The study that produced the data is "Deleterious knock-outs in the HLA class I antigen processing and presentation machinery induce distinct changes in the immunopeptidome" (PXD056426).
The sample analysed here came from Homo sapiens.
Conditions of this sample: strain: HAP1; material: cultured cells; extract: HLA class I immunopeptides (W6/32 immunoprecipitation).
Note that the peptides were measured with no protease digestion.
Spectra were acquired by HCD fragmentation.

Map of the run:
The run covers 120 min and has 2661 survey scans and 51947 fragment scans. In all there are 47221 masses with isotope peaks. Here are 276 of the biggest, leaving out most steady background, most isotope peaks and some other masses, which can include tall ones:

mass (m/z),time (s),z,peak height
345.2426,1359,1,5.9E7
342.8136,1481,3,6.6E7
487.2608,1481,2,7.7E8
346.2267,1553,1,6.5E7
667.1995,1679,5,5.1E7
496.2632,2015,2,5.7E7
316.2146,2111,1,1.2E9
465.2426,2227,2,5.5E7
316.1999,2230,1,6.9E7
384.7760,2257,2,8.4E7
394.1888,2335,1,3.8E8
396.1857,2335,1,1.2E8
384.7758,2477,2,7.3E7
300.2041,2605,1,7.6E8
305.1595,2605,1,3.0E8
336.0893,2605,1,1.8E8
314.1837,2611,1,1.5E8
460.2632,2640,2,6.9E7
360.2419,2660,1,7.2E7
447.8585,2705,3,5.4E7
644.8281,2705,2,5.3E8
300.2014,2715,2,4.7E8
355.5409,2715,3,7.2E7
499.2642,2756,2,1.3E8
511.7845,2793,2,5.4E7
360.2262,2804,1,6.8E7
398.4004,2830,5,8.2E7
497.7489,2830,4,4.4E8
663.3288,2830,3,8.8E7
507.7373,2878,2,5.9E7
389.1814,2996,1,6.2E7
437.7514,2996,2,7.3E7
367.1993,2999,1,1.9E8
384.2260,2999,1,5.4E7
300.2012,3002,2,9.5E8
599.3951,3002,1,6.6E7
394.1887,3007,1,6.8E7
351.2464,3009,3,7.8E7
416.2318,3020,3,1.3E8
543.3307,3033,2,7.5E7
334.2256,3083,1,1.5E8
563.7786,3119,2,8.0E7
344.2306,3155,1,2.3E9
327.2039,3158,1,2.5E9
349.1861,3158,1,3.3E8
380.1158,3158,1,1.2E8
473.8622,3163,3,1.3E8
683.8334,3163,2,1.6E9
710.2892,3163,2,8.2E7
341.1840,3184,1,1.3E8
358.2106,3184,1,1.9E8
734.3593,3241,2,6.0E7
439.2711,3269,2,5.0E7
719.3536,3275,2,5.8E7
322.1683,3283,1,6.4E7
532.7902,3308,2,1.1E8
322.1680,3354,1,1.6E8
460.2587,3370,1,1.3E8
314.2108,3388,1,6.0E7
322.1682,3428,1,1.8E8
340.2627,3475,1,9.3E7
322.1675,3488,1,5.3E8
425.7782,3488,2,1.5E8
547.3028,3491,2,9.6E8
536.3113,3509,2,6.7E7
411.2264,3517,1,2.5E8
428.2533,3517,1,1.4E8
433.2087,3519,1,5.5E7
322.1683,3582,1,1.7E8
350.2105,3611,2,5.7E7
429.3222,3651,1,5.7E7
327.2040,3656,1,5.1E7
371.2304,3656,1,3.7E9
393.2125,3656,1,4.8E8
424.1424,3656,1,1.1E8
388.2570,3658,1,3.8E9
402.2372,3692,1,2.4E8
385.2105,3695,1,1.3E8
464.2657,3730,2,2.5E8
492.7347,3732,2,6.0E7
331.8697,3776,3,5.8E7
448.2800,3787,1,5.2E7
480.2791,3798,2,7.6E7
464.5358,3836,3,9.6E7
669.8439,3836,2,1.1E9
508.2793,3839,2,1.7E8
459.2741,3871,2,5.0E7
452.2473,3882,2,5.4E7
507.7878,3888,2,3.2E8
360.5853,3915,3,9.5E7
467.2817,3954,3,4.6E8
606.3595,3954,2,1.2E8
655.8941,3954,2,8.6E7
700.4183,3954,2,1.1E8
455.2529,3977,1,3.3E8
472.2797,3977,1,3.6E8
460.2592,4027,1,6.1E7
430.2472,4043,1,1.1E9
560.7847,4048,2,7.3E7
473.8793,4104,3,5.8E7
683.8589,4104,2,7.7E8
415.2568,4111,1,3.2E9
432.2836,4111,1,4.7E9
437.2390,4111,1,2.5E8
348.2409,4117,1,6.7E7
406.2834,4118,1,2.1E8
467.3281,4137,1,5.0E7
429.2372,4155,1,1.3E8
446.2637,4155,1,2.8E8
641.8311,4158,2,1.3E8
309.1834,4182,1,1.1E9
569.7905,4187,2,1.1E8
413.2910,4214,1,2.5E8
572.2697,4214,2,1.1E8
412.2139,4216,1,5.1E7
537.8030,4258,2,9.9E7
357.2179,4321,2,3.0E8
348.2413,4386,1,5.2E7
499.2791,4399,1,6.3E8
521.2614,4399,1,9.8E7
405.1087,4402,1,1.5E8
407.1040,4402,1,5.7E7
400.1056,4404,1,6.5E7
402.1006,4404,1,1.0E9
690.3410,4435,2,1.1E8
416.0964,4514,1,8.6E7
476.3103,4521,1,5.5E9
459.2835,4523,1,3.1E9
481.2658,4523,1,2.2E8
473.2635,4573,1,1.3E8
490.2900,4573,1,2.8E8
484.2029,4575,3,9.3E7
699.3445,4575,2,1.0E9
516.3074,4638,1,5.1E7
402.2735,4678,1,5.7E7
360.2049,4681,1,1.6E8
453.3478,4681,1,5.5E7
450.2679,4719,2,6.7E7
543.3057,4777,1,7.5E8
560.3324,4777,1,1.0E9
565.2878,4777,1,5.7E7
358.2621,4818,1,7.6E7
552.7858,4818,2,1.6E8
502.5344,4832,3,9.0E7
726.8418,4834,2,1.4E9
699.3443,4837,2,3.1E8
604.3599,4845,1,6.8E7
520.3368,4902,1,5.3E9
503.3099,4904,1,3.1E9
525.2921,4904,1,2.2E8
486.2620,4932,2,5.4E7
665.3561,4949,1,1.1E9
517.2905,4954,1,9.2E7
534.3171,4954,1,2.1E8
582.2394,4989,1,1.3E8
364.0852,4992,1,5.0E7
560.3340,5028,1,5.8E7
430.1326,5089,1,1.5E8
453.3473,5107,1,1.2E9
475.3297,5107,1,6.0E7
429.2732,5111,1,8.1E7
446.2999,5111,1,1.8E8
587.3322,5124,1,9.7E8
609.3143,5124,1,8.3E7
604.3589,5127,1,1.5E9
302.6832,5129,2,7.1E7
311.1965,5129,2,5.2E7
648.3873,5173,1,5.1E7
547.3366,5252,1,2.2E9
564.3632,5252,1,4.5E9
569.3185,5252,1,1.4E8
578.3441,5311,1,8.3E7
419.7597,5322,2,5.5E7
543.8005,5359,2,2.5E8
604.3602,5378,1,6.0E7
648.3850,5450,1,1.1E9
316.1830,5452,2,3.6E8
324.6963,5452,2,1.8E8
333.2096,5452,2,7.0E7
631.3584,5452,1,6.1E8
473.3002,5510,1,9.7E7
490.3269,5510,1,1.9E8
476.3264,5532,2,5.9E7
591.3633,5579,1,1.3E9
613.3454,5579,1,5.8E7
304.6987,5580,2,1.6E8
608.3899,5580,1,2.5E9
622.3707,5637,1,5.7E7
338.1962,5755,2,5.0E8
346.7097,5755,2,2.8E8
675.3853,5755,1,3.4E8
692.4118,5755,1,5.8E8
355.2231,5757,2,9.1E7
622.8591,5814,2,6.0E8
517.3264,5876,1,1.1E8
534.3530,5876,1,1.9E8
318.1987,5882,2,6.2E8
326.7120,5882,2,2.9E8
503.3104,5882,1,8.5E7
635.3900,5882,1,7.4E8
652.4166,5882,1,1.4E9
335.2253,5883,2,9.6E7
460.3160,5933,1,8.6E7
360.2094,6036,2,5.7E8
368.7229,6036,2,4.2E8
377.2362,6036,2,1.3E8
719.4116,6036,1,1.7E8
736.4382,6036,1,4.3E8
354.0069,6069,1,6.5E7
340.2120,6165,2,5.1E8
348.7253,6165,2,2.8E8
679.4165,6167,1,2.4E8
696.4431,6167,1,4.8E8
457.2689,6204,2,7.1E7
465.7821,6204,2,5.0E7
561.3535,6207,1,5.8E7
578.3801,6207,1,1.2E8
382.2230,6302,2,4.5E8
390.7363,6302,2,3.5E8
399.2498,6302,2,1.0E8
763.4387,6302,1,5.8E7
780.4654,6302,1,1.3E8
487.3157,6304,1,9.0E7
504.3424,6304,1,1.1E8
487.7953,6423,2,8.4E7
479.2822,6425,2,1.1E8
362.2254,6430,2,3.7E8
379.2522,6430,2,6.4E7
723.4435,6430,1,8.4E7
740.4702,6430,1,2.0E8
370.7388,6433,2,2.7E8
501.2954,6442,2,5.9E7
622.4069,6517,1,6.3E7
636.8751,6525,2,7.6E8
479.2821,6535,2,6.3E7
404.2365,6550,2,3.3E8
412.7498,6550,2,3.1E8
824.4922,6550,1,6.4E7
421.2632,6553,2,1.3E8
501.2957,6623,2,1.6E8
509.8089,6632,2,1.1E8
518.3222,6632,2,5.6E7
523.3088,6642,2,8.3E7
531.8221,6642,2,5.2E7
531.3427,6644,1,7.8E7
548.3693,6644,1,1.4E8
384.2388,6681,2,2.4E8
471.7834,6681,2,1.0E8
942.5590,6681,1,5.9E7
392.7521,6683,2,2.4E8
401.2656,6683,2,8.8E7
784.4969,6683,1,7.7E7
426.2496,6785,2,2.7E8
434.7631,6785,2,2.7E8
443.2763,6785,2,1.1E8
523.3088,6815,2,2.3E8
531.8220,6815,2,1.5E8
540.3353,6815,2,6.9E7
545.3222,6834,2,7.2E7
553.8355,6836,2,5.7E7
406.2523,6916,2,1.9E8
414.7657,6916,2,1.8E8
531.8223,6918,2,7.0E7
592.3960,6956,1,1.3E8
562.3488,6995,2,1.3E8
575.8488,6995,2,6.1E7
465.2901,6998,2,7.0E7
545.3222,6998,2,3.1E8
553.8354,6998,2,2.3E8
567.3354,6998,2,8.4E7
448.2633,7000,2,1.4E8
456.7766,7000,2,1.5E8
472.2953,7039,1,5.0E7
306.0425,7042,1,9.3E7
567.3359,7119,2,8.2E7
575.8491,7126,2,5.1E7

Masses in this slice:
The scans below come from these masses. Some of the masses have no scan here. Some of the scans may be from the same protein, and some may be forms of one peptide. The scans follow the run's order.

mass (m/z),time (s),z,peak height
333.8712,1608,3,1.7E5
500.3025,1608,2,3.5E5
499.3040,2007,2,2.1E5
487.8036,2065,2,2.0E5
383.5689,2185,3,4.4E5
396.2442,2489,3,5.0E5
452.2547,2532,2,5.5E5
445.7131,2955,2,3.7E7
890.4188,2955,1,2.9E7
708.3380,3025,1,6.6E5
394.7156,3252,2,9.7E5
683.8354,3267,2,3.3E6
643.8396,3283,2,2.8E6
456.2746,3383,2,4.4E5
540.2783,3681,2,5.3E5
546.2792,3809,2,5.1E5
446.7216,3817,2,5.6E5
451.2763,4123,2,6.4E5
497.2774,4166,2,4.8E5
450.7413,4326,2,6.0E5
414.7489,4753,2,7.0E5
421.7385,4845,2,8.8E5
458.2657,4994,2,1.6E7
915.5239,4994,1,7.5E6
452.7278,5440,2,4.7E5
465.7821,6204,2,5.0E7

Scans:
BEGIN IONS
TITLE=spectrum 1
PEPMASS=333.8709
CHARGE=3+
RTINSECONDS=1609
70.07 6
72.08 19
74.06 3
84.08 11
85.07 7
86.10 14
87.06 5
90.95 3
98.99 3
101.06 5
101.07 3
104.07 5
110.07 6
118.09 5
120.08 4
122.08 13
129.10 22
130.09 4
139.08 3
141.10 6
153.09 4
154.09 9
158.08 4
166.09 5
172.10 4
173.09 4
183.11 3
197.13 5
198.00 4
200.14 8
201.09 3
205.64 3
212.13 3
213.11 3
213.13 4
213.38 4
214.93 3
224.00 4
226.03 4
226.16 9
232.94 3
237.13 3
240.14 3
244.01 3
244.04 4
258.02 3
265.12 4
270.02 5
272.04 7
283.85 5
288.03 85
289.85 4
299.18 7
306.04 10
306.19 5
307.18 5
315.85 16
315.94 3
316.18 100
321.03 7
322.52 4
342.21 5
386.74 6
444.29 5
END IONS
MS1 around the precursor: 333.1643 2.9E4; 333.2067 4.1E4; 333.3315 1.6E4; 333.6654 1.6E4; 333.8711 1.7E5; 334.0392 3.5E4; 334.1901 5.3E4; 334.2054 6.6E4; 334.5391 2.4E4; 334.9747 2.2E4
Possible peptides:
- NLAEKPKTV	probable
Peak labels:
| m/z | ion |
|---|---|
| 118.09 | y(1) |
| 444.29 | y(4) |
| 386.74 | y(7)^2 |
| 299.18 | b(3) |
| 342.21 | y(6)-18^2 |
| 87.06 | a(1) |
| 200.14 | a(2) |
| 70.07 | imm(P) |
| 72.08 | imm(V) |
| 74.06 | imm(T) |
| 84.08 | imm(K-17) |
| 86.10 | imm(L/I) |

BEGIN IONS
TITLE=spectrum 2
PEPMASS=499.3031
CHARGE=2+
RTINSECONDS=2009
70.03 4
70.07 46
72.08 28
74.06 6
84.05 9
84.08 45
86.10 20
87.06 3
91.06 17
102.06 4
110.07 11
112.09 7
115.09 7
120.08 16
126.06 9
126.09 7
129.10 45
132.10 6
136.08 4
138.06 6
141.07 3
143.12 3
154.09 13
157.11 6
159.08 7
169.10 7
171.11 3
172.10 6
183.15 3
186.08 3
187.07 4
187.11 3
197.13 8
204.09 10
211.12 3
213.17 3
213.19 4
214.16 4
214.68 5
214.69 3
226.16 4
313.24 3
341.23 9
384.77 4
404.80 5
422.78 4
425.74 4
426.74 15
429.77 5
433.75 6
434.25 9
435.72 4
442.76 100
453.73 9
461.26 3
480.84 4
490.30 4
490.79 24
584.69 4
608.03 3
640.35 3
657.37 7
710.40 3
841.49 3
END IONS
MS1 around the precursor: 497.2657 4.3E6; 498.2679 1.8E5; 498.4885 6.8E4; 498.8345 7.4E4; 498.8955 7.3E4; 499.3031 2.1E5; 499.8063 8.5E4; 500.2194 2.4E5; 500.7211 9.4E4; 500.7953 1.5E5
Possible peptides:
- RAIPASNRL	confident
Peak labels:
| m/z | ion |
|---|---|
| 132.10 | y(1) |
| 657.37 | y(6) |
| 841.49 | y(8) |
| 341.23 | b(3) |
| 710.40 | b(7) |
| 433.75 | b(8)^2 |
| 640.35 | y(6)-17 |
| 211.12 | b(2)-17 |
| 313.24 | a(3) |
| 490.30 | precursor-18^2 |
| 490.79 | precursor-17^2 |
| 70.07 | imm(P) |
| 86.10 | imm(L/I) |
| 87.06 | imm(N) |
| 112.09 | imm(R-17) |

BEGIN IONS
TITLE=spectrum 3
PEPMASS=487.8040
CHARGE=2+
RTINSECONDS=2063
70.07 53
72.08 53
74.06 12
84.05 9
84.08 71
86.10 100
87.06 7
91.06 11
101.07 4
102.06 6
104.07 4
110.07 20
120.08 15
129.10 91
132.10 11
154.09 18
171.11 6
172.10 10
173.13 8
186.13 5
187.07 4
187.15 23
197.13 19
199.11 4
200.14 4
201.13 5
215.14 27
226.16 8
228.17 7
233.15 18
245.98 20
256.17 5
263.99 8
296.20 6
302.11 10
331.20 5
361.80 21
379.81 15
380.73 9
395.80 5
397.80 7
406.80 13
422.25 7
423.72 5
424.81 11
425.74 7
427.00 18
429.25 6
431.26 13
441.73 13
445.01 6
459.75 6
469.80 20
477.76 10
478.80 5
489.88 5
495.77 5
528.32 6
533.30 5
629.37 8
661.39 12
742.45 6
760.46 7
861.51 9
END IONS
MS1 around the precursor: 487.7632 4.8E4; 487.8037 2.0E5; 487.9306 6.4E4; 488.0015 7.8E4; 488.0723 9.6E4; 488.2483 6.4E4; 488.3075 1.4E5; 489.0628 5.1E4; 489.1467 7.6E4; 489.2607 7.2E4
Possible peptides:
- ITVKDGKTL	confident
Peak labels:
| m/z | ion |
|---|---|
| 132.10 | y(1) |
| 233.15 | y(2) |
| 533.30 | y(5) |
| 661.39 | y(6) |
| 331.20 | y(6)^2 |
| 760.46 | y(7) |
| 380.73 | y(7)^2 |
| 861.51 | y(8) |
| 431.26 | y(8)^2 |
| 215.14 | b(2) |
| 742.45 | b(7) |
| 422.25 | b(8)^2 |
| 201.13 | y(4)-17^2 |
| 197.13 | b(2)-18 |
| 296.20 | b(3)-18 |
| 187.15 | a(2) |
| 478.80 | precursor-18^2 |
| 429.25 | int(KDGK) |
| 72.08 | imm(V) |
| 74.06 | imm(T) |
| 84.08 | imm(K-17) |
| 86.10 | imm(L/I) |

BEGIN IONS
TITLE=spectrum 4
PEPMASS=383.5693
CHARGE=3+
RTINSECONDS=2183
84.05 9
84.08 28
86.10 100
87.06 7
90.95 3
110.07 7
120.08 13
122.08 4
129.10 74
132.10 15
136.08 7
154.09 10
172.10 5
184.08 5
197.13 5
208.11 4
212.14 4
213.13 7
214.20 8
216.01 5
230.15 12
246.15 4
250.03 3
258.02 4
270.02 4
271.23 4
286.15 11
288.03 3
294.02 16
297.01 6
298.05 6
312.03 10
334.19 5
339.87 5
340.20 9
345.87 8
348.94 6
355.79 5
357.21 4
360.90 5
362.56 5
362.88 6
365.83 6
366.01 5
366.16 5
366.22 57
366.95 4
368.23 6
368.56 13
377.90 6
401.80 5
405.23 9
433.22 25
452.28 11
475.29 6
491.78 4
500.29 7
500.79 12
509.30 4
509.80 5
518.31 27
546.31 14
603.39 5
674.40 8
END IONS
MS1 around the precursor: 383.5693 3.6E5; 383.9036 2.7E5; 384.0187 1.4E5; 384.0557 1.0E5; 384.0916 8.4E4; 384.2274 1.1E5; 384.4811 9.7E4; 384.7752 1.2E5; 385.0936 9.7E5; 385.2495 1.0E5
Possible peptides:
- REFLKTKNL	confident
Peak labels:
| m/z | ion |
|---|---|
| 132.10 | y(1) |
| 246.15 | y(2) |
| 475.29 | y(4) |
| 603.39 | y(5) |
| 286.15 | b(2) |
| 433.22 | b(3) |
| 546.31 | b(4) |
| 674.40 | b(5) |
| 452.28 | b(7)^2 |
| 509.30 | b(8)^2 |
| 357.21 | y(3)-17 |
| 208.11 | b(3)-18^2 |
| 500.29 | b(8)-18^2 |
| 500.79 | b(8)-17^2 |
| 405.23 | a(3) |
| 518.31 | a(4) |
| 377.90 | precursor-17^3 |
| 84.05 | imm(E-18) |
| 84.08 | imm(K-17) |
| 86.10 | imm(L/I) |
| 87.06 | imm(N) |
| 120.08 | imm(F) |
| 509.80 | b(8)^2 iso1 |

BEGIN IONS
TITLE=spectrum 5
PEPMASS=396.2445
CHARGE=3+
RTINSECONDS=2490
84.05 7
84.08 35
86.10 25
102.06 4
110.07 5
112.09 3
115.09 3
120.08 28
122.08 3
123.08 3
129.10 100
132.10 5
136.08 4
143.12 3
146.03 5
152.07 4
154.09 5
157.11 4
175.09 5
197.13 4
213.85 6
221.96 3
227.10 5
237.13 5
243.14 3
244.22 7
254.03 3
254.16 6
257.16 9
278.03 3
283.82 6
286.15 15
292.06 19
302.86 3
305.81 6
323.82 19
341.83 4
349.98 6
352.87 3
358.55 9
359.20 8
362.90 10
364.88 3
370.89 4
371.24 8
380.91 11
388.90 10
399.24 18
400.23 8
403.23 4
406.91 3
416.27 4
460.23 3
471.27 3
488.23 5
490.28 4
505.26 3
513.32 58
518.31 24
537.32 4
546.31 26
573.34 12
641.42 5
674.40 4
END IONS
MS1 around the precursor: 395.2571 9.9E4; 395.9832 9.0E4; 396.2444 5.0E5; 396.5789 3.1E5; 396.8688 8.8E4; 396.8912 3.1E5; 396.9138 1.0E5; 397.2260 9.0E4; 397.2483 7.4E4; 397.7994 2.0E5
Possible peptides:
- REIFKPRQL	confident
Peak labels:
| m/z | ion |
|---|---|
| 132.10 | y(1) |
| 416.27 | y(3) |
| 513.32 | y(4) |
| 257.16 | y(4)^2 |
| 641.42 | y(5) |
| 286.15 | b(2) |
| 399.24 | b(3) |
| 546.31 | b(4) |
| 674.40 | b(5) |
| 243.14 | y(2)-17 |
| 371.24 | a(3) |
| 518.31 | a(4) |
| 84.05 | imm(E-18) |
| 84.08 | imm(K-17) |
| 86.10 | imm(L/I) |
| 102.06 | imm(E) |
| 112.09 | imm(R-17) |
| 120.08 | imm(F) |
| 400.23 | b(3) iso1 |

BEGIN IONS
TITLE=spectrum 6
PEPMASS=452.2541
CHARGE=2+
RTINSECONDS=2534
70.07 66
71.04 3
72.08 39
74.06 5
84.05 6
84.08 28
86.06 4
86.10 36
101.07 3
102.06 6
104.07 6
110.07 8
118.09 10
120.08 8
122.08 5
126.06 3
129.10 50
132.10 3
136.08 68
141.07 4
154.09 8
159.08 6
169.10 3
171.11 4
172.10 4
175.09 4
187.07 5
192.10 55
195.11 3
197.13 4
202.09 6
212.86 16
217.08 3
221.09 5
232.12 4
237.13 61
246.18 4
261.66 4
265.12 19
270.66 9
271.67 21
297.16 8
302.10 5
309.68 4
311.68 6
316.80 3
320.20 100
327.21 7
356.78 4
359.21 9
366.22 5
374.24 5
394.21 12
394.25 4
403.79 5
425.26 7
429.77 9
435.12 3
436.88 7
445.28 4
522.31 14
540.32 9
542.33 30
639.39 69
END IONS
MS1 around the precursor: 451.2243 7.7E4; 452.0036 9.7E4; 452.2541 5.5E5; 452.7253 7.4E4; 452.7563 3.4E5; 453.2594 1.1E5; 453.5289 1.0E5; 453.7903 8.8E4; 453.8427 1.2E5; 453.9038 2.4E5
Possible peptides:
- YTPPAGAKV	confident
Peak labels:
| m/z | ion |
|---|---|
| 118.09 | y(1) |
| 246.18 | y(2) |
| 374.24 | y(4) |
| 445.28 | y(5) |
| 542.33 | y(6) |
| 271.67 | y(6)^2 |
| 639.39 | y(7) |
| 320.20 | y(7)^2 |
| 265.12 | b(2) |
| 311.68 | y(7)-17^2 |
| 237.13 | a(2) |
| 169.10 | int(PA) |
| 195.11 | int(PP) |
| 297.16 | int(PAGA) |
| 394.21 | int(PPAGA) |
| 425.26 | int(PAGAK) |
| 522.31 | int(PPAGAK) |
| 70.07 | imm(P) |
| 72.08 | imm(V) |
| 74.06 | imm(T) |
| 84.08 | imm(K-17) |
| 136.08 | imm(Y) |

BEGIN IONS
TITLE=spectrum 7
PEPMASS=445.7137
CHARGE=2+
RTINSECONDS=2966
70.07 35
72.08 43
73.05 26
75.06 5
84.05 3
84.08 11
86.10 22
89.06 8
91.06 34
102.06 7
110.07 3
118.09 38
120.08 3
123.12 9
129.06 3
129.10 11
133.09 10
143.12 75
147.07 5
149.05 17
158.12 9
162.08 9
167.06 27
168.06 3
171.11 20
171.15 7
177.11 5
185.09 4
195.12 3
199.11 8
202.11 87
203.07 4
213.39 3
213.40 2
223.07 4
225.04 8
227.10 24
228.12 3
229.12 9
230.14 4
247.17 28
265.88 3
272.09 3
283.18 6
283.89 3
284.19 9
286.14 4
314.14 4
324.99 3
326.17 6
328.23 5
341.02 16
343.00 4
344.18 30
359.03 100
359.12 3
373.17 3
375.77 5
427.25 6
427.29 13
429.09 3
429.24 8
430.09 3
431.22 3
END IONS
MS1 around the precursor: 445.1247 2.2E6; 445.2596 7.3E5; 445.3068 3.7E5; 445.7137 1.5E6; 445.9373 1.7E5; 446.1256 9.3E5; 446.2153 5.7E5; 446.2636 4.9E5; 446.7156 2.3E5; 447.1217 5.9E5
Possible peptides:
- GIDSSSPEV	confident
Peak labels:
| m/z | ion |
|---|---|
| 118.09 | y(1) |
| 344.18 | y(3) |
| 431.22 | y(4) |
| 171.11 | b(2) |
| 286.14 | b(3) |
| 373.17 | b(4) |
| 229.12 | y(2)-18 |
| 326.17 | y(3)-18 |
| 143.12 | a(2) |
| 314.14 | int(SPE) |
| 70.07 | imm(P) |
| 72.08 | imm(V) |
| 84.05 | imm(E-18) |
| 86.10 | imm(L/I) |
| 102.06 | imm(E) |

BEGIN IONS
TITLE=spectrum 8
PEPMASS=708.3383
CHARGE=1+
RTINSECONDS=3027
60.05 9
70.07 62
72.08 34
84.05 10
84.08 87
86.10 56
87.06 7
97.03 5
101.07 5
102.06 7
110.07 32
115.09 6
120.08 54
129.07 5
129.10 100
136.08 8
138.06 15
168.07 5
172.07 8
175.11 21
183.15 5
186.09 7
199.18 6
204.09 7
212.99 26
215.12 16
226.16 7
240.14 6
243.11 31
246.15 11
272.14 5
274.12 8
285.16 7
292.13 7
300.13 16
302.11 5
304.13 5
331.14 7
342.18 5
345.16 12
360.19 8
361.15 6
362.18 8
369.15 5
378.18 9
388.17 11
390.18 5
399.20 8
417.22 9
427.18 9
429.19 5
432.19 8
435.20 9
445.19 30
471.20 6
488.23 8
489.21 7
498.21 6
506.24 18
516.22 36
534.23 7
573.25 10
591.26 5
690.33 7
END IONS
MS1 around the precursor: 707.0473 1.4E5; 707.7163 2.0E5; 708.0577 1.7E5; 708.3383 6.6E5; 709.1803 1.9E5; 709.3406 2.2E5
Possible peptides:
- SGFGGGAGV	confident
Peak labels:
| m/z | ion |
|---|---|
| 175.11 | y(2) |
| 246.15 | y(3) |
| 360.19 | y(5) |
| 417.22 | y(6) |
| 292.13 | b(3) |
| 534.23 | b(7) |
| 591.26 | b(8) |
| 285.16 | y(4)-18 |
| 331.14 | b(4)-18 |
| 388.17 | b(5)-18 |
| 445.19 | b(6)-18 |
| 516.22 | b(7)-18 |
| 573.25 | b(8)-18 |
| 60.05 | a(1) |
| 506.24 | a(7) |
| 690.33 | precursor-18 |
| 172.07 | int(GGG) |
| 186.09 | int(GGA) |
| 243.11 | int(GGGA) |
| 72.08 | imm(V) |
| 120.08 | imm(F) |

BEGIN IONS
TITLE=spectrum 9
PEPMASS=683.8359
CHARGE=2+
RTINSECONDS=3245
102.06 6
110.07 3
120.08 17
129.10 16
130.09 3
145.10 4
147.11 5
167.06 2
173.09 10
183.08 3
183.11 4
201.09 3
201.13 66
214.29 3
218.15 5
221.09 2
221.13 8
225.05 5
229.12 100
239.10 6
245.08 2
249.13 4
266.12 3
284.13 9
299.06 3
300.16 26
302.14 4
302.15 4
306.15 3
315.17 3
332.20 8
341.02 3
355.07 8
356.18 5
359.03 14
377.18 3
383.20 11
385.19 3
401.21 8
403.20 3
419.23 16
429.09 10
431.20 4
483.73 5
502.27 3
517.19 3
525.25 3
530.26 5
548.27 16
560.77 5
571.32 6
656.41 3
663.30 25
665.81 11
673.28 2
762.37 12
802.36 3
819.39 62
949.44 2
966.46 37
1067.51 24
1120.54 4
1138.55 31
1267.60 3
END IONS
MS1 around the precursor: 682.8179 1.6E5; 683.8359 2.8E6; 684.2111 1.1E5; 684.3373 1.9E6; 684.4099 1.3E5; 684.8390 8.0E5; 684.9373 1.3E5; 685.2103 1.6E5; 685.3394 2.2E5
Possible peptides: none found

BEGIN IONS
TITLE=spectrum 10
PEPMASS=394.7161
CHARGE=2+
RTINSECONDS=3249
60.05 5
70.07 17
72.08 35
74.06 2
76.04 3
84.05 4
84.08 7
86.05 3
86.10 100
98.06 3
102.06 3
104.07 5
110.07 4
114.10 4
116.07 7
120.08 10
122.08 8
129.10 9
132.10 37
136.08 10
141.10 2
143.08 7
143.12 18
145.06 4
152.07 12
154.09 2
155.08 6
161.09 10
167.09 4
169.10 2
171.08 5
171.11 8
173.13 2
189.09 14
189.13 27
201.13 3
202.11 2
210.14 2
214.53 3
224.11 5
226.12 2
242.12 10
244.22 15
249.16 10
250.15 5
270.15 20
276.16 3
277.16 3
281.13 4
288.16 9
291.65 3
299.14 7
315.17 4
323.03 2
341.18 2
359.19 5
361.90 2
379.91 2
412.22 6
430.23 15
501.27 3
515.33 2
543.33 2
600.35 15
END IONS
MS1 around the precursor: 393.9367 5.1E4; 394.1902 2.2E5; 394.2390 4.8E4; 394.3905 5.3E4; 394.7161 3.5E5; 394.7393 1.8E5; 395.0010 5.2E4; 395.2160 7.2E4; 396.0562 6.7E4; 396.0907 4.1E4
Possible peptides:
- STVAPGSGL	likely
- SISAPGSGI	unlikely
Different peptides fit this precursor.
Peak labels for the leading candidate:
| m/z | ion |
|---|---|
| 132.10 | y(1) |
| 189.13 | y(2) |
| 276.16 | y(3) |
| 430.23 | y(5) |
| 501.27 | y(6) |
| 189.09 | b(2) |
| 288.16 | b(3) |
| 359.19 | b(4) |
| 171.11 | y(2)-18 |
| 315.17 | y(4)-18 |
| 412.22 | y(5)-18 |
| 171.08 | b(2)-18 |
| 270.15 | b(3)-18 |
| 341.18 | b(4)-18 |
| 60.05 | a(1) |
| 161.09 | a(2) |
| 141.10 | int(AP-28) |
| 145.06 | int(GS) |
| 155.08 | int(PG) |
| 169.10 | int(AP) |
| 173.13 | int(TV-28) |
| 201.13 | int(TV) |
| 224.11 | int(PGS-18) |
| 226.12 | int(APG) |
| 242.12 | int(PGS) |
| 299.14 | int(PGSG) |
| 70.07 | imm(P) |
| 72.08 | imm(V) |
| 74.06 | imm(T) |
| 86.10 | imm(L/I) |

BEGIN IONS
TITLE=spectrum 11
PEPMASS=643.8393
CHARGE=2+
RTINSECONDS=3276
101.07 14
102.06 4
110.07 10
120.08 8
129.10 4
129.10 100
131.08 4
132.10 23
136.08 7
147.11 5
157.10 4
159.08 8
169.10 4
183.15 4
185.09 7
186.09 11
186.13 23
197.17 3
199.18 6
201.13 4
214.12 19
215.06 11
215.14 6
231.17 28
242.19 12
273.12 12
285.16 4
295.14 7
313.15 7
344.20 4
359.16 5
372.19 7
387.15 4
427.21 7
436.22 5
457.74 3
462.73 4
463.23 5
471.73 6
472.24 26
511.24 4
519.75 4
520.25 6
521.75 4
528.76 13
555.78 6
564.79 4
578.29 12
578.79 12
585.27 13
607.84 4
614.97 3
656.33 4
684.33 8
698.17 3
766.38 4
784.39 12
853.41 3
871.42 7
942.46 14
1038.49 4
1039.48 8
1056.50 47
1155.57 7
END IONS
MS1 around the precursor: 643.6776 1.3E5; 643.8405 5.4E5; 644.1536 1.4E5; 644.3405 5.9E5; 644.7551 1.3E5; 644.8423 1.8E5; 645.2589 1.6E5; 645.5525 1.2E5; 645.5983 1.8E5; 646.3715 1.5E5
Possible peptides:
- LKDDPSQSANVL	confident
Peak labels:
| m/z | ion |
|---|---|
| 132.10 | y(1) |
| 231.17 | y(2) |
| 242.19 | b(2) |
| 472.24 | b(4) |
| 656.33 | b(6) |
| 784.39 | b(7) |
| 871.42 | b(8) |
| 436.22 | b(8)^2 |
| 942.46 | b(9) |
| 471.73 | b(9)^2 |
| 1056.50 | b(10) |
| 528.76 | b(10)^2 |
| 1155.57 | b(11) |
| 578.29 | b(11)^2 |
| 766.38 | b(7)-18 |
| 853.41 | b(8)-18 |
| 427.21 | b(8)-18^2 |
| 462.73 | b(9)-18^2 |
| 1038.49 | b(10)-18 |
| 1039.48 | b(10)-17 |
| 519.75 | b(10)-18^2 |
| 520.25 | b(10)-17^2 |
| 131.08 | int(SA-28) |
| 157.10 | int(PS-28) |
| 159.08 | int(SA) |
| 185.09 | int(PS) |
| 186.09 | int(AN) |
| 186.13 | int(NV-28) |
| 214.12 | int(NV) |
| 273.12 | int(SAN) |
| 285.16 | int(ANV) |
| 295.14 | int(PSQ-18) |
| 313.15 | int(PSQ) |
| 359.16 | int(KDD) |
| 372.19 | int(SANV) |
| 585.27 | int(PSQSAN) |
| 101.07 | imm(Q) |
| 463.23 | b(9)-18^2 iso1 |
| 578.79 | b(11)^2 iso1 |

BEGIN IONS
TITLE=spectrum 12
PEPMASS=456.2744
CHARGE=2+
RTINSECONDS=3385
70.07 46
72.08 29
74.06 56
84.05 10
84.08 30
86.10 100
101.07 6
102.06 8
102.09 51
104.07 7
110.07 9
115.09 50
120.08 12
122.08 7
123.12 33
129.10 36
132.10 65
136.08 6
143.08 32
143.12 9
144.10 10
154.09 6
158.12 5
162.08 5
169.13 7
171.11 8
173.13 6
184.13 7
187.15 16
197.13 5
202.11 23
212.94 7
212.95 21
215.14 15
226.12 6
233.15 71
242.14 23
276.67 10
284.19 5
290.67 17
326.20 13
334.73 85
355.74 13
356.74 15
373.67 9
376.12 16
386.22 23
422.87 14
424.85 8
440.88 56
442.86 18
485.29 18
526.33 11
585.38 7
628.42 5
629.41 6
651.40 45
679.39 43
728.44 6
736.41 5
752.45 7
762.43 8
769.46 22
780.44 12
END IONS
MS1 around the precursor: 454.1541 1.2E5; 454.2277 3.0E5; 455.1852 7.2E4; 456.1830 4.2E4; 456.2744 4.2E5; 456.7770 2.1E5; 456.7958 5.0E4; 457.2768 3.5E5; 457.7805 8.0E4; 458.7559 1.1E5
Possible peptides:
- AASRPPVTL	confident
Peak labels:
| m/z | ion |
|---|---|
| 132.10 | y(1) |
| 233.15 | y(2) |
| 526.33 | y(5) |
| 769.46 | y(7) |
| 143.08 | b(2) |
| 386.22 | b(4) |
| 242.14 | b(5)^2 |
| 290.67 | b(6)^2 |
| 679.39 | b(7) |
| 780.44 | b(8) |
| 215.14 | y(2)-18 |
| 762.43 | b(8)-18 |
| 115.09 | a(2) |
| 651.40 | a(7) |
| 752.45 | a(8) |
| 169.13 | int(PV-28) |
| 197.13 | int(PV) |
| 70.07 | imm(P) |
| 72.08 | imm(V) |
| 74.06 | imm(T) |
| 86.10 | imm(L/I) |

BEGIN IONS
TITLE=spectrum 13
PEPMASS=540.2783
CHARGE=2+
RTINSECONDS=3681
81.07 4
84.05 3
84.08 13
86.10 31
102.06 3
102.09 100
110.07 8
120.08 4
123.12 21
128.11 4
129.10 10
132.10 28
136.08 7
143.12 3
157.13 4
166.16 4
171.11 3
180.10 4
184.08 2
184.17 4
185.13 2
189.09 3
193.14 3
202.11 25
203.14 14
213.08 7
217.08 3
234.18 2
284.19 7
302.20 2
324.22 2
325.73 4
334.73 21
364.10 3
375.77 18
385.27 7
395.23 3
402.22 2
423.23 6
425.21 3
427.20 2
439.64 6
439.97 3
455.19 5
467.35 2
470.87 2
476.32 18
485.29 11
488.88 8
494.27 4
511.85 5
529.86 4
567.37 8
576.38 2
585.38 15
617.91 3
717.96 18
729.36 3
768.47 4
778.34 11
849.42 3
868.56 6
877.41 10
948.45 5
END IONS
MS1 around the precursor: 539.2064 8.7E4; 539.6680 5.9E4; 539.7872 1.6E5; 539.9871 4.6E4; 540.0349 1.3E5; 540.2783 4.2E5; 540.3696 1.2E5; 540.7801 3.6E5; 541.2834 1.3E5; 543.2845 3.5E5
Possible peptides:
- SETHPPEVAL	confident
Peak labels:
| m/z | ion |
|---|---|
| 132.10 | y(1) |
| 203.14 | y(2) |
| 217.08 | b(2) |
| 455.19 | b(4) |
| 778.34 | b(7) |
| 877.41 | b(8) |
| 948.45 | b(9) |
| 185.13 | y(2)-18 |
| 189.09 | a(2) |
| 427.20 | a(4) |
| 849.42 | a(8) |
| 423.23 | int(PPEV) |
| 494.27 | int(PPEVA) |
| 84.05 | imm(E-18) |
| 86.10 | imm(L/I) |
| 102.06 | imm(E) |
| 110.07 | imm(H) |

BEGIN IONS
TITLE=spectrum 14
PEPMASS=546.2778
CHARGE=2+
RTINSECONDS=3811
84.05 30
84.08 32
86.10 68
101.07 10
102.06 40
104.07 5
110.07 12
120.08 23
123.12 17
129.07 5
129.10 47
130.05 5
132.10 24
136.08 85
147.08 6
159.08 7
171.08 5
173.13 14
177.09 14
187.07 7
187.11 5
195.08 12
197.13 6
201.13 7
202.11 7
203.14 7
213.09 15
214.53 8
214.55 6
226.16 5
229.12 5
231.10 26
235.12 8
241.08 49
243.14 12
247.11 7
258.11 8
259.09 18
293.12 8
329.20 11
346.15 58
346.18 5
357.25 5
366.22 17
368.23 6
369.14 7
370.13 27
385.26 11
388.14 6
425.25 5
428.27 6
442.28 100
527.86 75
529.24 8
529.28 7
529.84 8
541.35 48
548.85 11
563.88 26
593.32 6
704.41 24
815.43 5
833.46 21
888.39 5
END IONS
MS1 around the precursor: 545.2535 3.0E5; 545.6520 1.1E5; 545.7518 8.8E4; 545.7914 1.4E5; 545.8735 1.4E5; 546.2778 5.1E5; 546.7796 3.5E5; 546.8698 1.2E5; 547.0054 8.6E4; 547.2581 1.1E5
Possible peptides:
- EEEYVGPRL	confident
Peak labels:
| m/z | ion |
|---|---|
| 132.10 | y(1) |
| 385.26 | y(3) |
| 442.28 | y(4) |
| 541.35 | y(5) |
| 704.41 | y(6) |
| 833.46 | y(7) |
| 259.09 | b(2) |
| 388.14 | b(3) |
| 368.23 | y(3)-17 |
| 425.25 | y(4)-17 |
| 241.08 | b(2)-18 |
| 370.13 | b(3)-18 |
| 102.06 | a(1) |
| 231.10 | a(2) |
| 293.12 | int(EY) |
| 84.05 | imm(E-18) |
| 86.10 | imm(L/I) |
| 136.08 | imm(Y) |

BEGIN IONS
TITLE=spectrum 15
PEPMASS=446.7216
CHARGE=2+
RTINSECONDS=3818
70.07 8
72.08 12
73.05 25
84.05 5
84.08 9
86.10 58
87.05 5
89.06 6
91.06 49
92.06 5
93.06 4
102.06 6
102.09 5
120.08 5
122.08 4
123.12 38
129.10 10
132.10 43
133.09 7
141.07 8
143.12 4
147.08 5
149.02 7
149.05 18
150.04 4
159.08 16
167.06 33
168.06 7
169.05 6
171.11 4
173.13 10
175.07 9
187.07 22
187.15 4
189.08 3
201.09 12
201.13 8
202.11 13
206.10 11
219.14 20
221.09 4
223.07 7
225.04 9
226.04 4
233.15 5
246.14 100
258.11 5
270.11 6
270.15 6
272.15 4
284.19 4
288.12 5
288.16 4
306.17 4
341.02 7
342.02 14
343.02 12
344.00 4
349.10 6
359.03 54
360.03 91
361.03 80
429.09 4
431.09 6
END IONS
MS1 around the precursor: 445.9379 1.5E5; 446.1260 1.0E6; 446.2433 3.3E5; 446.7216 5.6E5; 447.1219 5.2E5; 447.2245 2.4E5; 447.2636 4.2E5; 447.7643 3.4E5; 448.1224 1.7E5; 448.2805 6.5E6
Possible peptides:
- GEAESISSL	confident
Peak labels:
| m/z | ion |
|---|---|
| 132.10 | y(1) |
| 219.14 | y(2) |
| 306.17 | y(3) |
| 187.07 | b(2) |
| 258.11 | b(3) |
| 201.13 | y(2)-18 |
| 288.16 | y(3)-18 |
| 159.08 | a(2) |
| 84.05 | imm(E-18) |
| 86.10 | imm(L/I) |
| 102.06 | imm(E) |

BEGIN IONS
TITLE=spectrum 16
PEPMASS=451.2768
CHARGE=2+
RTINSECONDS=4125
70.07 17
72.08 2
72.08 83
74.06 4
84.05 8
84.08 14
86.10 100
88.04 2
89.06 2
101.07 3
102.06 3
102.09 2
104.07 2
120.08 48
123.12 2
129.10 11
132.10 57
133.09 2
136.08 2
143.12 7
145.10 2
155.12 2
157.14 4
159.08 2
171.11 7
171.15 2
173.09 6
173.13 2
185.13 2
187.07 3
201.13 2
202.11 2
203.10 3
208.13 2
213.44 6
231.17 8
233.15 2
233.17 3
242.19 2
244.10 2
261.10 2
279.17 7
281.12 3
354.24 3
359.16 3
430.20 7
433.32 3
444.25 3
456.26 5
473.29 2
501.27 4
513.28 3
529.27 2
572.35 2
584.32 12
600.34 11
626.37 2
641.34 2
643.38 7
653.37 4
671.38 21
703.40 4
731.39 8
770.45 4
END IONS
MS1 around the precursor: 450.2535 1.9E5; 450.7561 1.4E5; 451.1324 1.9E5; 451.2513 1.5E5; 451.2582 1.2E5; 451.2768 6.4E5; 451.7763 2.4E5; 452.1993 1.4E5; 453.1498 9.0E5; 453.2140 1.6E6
Possible peptides:
- KLSDGVAVL	confident
Peak labels:
| m/z | ion |
|---|---|
| 132.10 | y(1) |
| 231.17 | y(2) |
| 242.19 | b(2) |
| 444.25 | b(4) |
| 501.27 | b(5) |
| 600.34 | b(6) |
| 671.38 | b(7) |
| 770.45 | b(8) |
| 653.37 | b(7)-18 |
| 572.35 | a(6) |
| 643.38 | a(7) |
| 359.16 | int(SDGV) |
| 72.08 | imm(V) |
| 84.08 | imm(K-17) |
| 86.10 | imm(L/I) |
| 88.04 | imm(D) |

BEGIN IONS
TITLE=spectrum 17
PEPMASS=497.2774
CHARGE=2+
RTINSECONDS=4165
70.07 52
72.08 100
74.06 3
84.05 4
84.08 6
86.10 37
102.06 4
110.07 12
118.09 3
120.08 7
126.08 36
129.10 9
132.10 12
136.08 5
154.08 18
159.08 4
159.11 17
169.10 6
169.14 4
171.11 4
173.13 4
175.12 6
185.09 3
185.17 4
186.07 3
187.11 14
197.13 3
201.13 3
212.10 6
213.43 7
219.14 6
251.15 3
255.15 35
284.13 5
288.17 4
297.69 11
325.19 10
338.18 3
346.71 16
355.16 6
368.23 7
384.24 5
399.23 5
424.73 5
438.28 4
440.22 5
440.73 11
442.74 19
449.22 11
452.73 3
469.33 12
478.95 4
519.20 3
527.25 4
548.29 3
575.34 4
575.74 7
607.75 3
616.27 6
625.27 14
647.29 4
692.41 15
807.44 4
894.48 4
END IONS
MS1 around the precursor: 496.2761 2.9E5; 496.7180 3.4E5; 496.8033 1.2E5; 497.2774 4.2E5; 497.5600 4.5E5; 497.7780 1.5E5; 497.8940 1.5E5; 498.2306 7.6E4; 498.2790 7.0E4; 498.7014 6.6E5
Possible peptides:
- VSDPNLIHV	confident
Peak labels:
| m/z | ion |
|---|---|
| 118.09 | y(1) |
| 255.15 | y(2) |
| 368.23 | y(3) |
| 692.41 | y(6) |
| 346.71 | y(6)^2 |
| 807.44 | y(7) |
| 894.48 | y(8) |
| 187.11 | b(2) |
| 169.10 | b(2)-18 |
| 284.13 | b(3)-18 |
| 159.11 | a(2) |
| 212.10 | int(PN) |
| 251.15 | int(IH) |
| 325.19 | int(PNL) |
| 438.28 | int(PNLI) |
| 440.22 | int(DPNL) |
| 575.34 | int(PNLIH) |
| 70.07 | imm(P) |
| 72.08 | imm(V) |
| 86.10 | imm(L/I) |
| 110.07 | imm(H) |

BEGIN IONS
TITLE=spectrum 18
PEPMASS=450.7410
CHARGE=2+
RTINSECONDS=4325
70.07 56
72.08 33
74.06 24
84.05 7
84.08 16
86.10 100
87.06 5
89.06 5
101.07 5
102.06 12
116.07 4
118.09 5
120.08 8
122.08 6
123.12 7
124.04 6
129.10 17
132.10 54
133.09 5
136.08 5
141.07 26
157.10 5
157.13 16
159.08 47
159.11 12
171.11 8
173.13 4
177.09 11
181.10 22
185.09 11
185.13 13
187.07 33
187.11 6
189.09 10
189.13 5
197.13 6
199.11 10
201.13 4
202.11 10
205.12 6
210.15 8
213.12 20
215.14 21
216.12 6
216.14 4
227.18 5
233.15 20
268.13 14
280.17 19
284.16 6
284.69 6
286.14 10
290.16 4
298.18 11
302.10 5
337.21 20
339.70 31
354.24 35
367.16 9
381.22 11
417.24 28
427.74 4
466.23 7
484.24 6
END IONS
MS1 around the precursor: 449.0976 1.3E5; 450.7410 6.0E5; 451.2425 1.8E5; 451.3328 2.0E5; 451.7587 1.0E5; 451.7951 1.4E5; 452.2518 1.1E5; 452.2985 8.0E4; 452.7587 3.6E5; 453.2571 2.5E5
Possible peptides:
- GEPTVPSTL	confident
Peak labels:
| m/z | ion |
|---|---|
| 132.10 | y(1) |
| 233.15 | y(2) |
| 417.24 | y(4) |
| 187.07 | b(2) |
| 484.24 | b(5) |
| 215.14 | y(2)-18 |
| 367.16 | b(4)-18 |
| 466.23 | b(5)-18 |
| 159.08 | a(2) |
| 157.10 | int(PS-28) |
| 171.11 | int(PT-28) |
| 173.13 | int(TV-28) |
| 181.10 | int(PT-18) |
| 185.09 | int(PS) |
| 189.09 | int(ST) |
| 197.13 | int(VP) |
| 199.11 | int(PT) |
| 201.13 | int(TV) |
| 268.13 | int(PST-18) |
| 280.17 | int(PTV-18) |
| 284.16 | int(VPS) |
| 286.14 | int(PST) |
| 298.18 | int(PTV) |
| 70.07 | imm(P) |
| 72.08 | imm(V) |
| 74.06 | imm(T) |
| 84.05 | imm(E-18) |
| 86.10 | imm(L/I) |
| 102.06 | imm(E) |

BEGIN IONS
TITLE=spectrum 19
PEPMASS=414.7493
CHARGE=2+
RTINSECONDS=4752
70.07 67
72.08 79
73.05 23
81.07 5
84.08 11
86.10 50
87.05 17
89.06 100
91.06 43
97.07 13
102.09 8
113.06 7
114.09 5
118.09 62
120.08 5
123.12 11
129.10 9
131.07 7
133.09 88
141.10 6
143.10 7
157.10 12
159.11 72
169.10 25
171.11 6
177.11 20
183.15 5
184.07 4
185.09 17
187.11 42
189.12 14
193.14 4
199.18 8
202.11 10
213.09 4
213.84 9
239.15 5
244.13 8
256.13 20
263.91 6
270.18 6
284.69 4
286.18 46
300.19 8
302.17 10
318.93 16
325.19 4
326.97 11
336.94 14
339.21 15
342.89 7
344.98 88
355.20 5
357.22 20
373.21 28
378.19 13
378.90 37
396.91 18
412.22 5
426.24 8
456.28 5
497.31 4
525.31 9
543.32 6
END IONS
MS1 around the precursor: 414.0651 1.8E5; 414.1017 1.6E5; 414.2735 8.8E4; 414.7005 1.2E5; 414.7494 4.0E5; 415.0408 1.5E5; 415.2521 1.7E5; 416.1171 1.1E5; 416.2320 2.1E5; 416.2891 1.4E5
Possible peptides:
- SVIGVSPAV	confident
Peak labels:
| m/z | ion |
|---|---|
| 118.09 | y(1) |
| 189.12 | y(2) |
| 286.18 | y(3) |
| 373.21 | y(4) |
| 187.11 | b(2) |
| 300.19 | b(3) |
| 357.22 | b(4) |
| 456.28 | b(5) |
| 543.32 | b(6) |
| 171.11 | y(2)-18 |
| 355.20 | y(4)-18 |
| 169.10 | b(2)-18 |
| 339.21 | b(4)-18 |
| 525.31 | b(6)-18 |
| 159.11 | a(2) |
| 129.10 | int(GV-28) |
| 157.10 | int(GV) |
| 185.09 | int(SP) |
| 244.13 | int(GVS) |
| 256.13 | int(SPA) |
| 270.18 | int(VIG) |
| 70.07 | imm(P) |
| 72.08 | imm(V) |
| 86.10 | imm(L/I) |

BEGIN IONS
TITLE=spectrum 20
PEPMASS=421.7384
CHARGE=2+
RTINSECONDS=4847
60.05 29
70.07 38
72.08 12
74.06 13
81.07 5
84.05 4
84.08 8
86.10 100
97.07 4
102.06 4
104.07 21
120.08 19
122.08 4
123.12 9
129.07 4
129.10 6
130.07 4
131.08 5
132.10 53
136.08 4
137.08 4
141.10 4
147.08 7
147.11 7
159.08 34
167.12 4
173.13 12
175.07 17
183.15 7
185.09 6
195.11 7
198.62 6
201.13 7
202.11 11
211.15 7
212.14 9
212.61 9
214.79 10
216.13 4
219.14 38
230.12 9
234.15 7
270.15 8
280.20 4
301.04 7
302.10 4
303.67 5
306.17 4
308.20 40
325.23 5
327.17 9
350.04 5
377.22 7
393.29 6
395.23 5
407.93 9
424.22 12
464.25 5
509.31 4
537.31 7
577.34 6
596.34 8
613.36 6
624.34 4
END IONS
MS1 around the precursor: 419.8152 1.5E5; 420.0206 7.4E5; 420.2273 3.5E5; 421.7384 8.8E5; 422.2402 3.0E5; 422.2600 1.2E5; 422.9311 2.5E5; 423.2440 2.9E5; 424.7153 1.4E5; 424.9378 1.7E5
Possible peptides:
- TGAPPLSSL	confident
Peak labels:
| m/z | ion |
|---|---|
| 132.10 | y(1) |
| 219.14 | y(2) |
| 306.17 | y(3) |
| 613.36 | y(6) |
| 159.08 | b(2) |
| 230.12 | b(3) |
| 327.17 | b(4) |
| 424.22 | b(5) |
| 537.31 | b(6) |
| 624.34 | b(7) |
| 201.13 | y(2)-18 |
| 74.06 | a(1) |
| 131.08 | a(2) |
| 509.31 | a(6) |
| 596.34 | a(7) |
| 129.07 | int(GA) |
| 147.08 | int(SS-28) |
| 167.12 | int(PP-28) |
| 175.07 | int(SS) |
| 183.15 | int(PL-28) |
| 195.11 | int(PP) |
| 211.15 | int(PL) |
| 308.20 | int(PPL) |
| 395.23 | int(PPLS) |
| 60.05 | imm(S) |
| 70.07 | imm(P) |
| 86.10 | imm(L/I) |

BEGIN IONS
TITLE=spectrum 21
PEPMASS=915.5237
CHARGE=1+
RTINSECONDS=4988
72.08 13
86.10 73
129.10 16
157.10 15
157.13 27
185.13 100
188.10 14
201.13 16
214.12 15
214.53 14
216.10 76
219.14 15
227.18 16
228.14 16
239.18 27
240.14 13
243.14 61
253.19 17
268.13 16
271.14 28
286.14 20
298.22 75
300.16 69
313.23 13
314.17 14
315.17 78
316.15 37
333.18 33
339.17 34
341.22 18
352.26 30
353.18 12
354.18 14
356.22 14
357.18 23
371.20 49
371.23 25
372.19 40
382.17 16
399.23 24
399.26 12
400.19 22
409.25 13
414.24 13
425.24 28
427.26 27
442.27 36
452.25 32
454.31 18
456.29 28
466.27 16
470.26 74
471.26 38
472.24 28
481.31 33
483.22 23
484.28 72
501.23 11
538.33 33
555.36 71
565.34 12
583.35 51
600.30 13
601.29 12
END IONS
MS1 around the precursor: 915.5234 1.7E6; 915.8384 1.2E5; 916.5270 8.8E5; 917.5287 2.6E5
Possible peptides:
- ALLEGVNTV	confident
Peak labels:
| m/z | ion |
|---|---|
| 219.14 | y(2) |
| 333.18 | y(3) |
| 185.13 | b(2) |
| 298.22 | b(3) |
| 427.26 | b(4) |
| 484.28 | b(5) |
| 583.35 | b(6) |
| 201.13 | y(2)-18 |
| 315.17 | y(3)-18 |
| 414.24 | y(4)-18 |
| 471.26 | y(5)-18 |
| 472.24 | y(5)-17 |
| 600.30 | y(6)-18 |
| 601.29 | y(6)-17 |
| 409.25 | b(4)-18 |
| 466.27 | b(5)-18 |
| 565.34 | b(6)-18 |
| 157.13 | a(2) |
| 399.26 | a(4) |
| 456.29 | a(5) |
| 555.36 | a(6) |
| 268.13 | int(EGV-18) |
| 271.14 | int(GVN) |
| 286.14 | int(EGV) |
| 300.16 | int(LEG) |
| 356.22 | int(LLE) |
| 372.19 | int(GVNT) |
| 399.23 | int(LEGV) |
| 400.19 | int(EGVN) |
| 72.08 | imm(V) |
| 86.10 | imm(L/I) |

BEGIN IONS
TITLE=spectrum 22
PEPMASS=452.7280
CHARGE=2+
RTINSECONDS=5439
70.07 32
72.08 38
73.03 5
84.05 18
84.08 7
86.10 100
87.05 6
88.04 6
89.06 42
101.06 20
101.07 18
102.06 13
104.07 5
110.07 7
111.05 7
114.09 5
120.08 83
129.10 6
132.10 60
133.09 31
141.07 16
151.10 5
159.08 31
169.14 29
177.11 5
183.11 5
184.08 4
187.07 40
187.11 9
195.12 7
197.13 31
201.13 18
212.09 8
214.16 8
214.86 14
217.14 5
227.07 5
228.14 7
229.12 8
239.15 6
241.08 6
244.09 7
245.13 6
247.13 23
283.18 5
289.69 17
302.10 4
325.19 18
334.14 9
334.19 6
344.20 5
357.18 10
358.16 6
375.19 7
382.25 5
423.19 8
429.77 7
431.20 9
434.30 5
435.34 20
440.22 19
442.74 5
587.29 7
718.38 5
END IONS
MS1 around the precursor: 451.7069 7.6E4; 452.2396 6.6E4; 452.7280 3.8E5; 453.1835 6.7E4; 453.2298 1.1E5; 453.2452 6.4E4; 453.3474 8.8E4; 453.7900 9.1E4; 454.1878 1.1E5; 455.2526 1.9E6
Possible peptides:
- GEFPVQDL	confident
Peak labels:
| m/z | ion |
|---|---|
| 132.10 | y(1) |
| 247.13 | y(2) |
| 375.19 | y(3) |
| 718.38 | y(6) |
| 187.07 | b(2) |
| 334.14 | b(3) |
| 431.20 | b(4) |
| 114.09 | y(1)-18 |
| 229.12 | y(2)-18 |
| 357.18 | y(3)-18 |
| 358.16 | y(3)-17 |
| 159.08 | a(2) |
| 169.14 | int(PV-28) |
| 197.13 | int(PV) |
| 217.14 | int(FP-28) |
| 228.14 | int(VQ) |
| 244.09 | int(QD) |
| 245.13 | int(FP) |
| 325.19 | int(PVQ) |
| 344.20 | int(FPV) |
| 440.22 | int(PVQD) |
| 70.07 | imm(P) |
| 72.08 | imm(V) |
| 84.05 | imm(E-18) |
| 86.10 | imm(L/I) |
| 88.04 | imm(D) |
| 101.07 | imm(Q) |
| 102.06 | imm(E) |
| 120.08 | imm(F) |

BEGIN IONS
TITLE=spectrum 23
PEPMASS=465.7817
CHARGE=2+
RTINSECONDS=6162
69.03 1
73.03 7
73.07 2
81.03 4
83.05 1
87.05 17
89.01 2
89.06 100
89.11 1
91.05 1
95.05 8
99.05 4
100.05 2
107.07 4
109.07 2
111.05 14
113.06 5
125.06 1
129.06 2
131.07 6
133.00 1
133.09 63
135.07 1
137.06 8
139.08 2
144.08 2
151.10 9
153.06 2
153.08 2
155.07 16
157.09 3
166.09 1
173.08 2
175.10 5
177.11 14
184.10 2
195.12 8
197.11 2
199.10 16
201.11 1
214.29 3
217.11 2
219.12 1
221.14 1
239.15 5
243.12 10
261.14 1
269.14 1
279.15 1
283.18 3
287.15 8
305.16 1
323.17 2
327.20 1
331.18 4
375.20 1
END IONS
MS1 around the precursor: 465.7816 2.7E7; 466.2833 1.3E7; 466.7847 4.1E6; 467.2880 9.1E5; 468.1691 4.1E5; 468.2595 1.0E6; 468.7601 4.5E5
Possible peptides: none found

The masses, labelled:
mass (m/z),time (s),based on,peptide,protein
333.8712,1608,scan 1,NLAEKPKTV,ECPAS
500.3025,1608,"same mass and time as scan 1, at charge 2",NLAEKPKTV,ECPAS
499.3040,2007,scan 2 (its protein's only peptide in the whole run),RAIPASNRL,ERCC6L (rests on one peptide)
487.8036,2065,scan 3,ITVKDGKTL,HSPD1
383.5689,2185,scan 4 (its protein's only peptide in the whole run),REFLKTKNL,ENTR1 (rests on one peptide)
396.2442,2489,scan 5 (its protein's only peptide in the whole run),REIFKPRQL,KMT2C (rests on one peptide)
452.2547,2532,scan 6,YTPPAGAKV,ECPAS
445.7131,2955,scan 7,GIDSSSPEV,PCBP1
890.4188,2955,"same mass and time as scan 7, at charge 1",GIDSSSPEV,PCBP1
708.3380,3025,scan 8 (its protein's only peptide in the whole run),SGFGGGAGV,ALYREF (rests on one peptide)
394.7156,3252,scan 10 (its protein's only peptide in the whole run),STVAPGSGL (uncertain),"MED25, if the peptide is right (rests on one peptide)"
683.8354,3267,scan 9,no label,-
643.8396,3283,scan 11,LKDDPSQSANVL,"spa of Staphylococcus aureus, a contaminant"
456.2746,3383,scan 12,AASRPPVTL,PCBP1 (or a close relative)
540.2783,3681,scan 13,SETHPPEVAL,DPPA4
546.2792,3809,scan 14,EEEYVGPRL,BYSL
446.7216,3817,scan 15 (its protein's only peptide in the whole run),GEAESISSL,NUMB (rests on one peptide)
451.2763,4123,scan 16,KLSDGVAVL,HSPD1
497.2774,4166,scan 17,VSDPNLIHV,BIRC6
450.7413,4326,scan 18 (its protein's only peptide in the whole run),GEPTVPSTL,HAGH (rests on one peptide)
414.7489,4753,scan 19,SVIGVSPAV,MADD
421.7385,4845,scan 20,TGAPPLSSL,BIRC6
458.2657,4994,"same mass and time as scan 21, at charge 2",ALLEGVNTV,DPPA4
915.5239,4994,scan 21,ALLEGVNTV,DPPA4
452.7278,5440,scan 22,GEFPVQDL,MADD
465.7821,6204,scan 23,"likely an ethoxylated polymer, one of a series 44.026 Da apart in neutral mass",-

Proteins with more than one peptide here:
- Scans 1 and 6: 2 peptides of Proteasome adapter and scaffold protein ECM29 (ECPAS, Q5VYK3). These scans cover residues 162-170 and 927-935 of its 1845 residues.
- Scans 3 and 16: 2 peptides of 60 kDa heat shock protein, mitochondrial (HSPD1, P10809). These scans cover residues 199-207 and 396-404 of its 573 residues.
- Scans 7 and 12: 2 peptides of Poly(rC)-binding protein 1 (PCBP1, Q15365). These scans cover residues 92-100 and 259-267 of its 356 residues. 1 of the peptides could also come from a close relative.
- Scans 13 and 21: 2 peptides of Developmental pluripotency-associated protein 4 (DPPA4, Q7L190). These scans cover residues 161-170 and 184-192 of its 304 residues.
- Scans 17 and 20: 2 peptides of Dual E2 ubiquitin-conjugating enzyme/E3 ubiquitin-protein ligase BIRC6 (BIRC6, Q9NR09). These scans cover residues 2469-2477 and 2753-2761 of its 4857 residues.
- Scans 19 and 22: 2 peptides of MAP kinase-activating death domain protein (MADD, Q8WXG6). These scans cover residues 1178-1186 and 1544-1551 of its 1647 residues.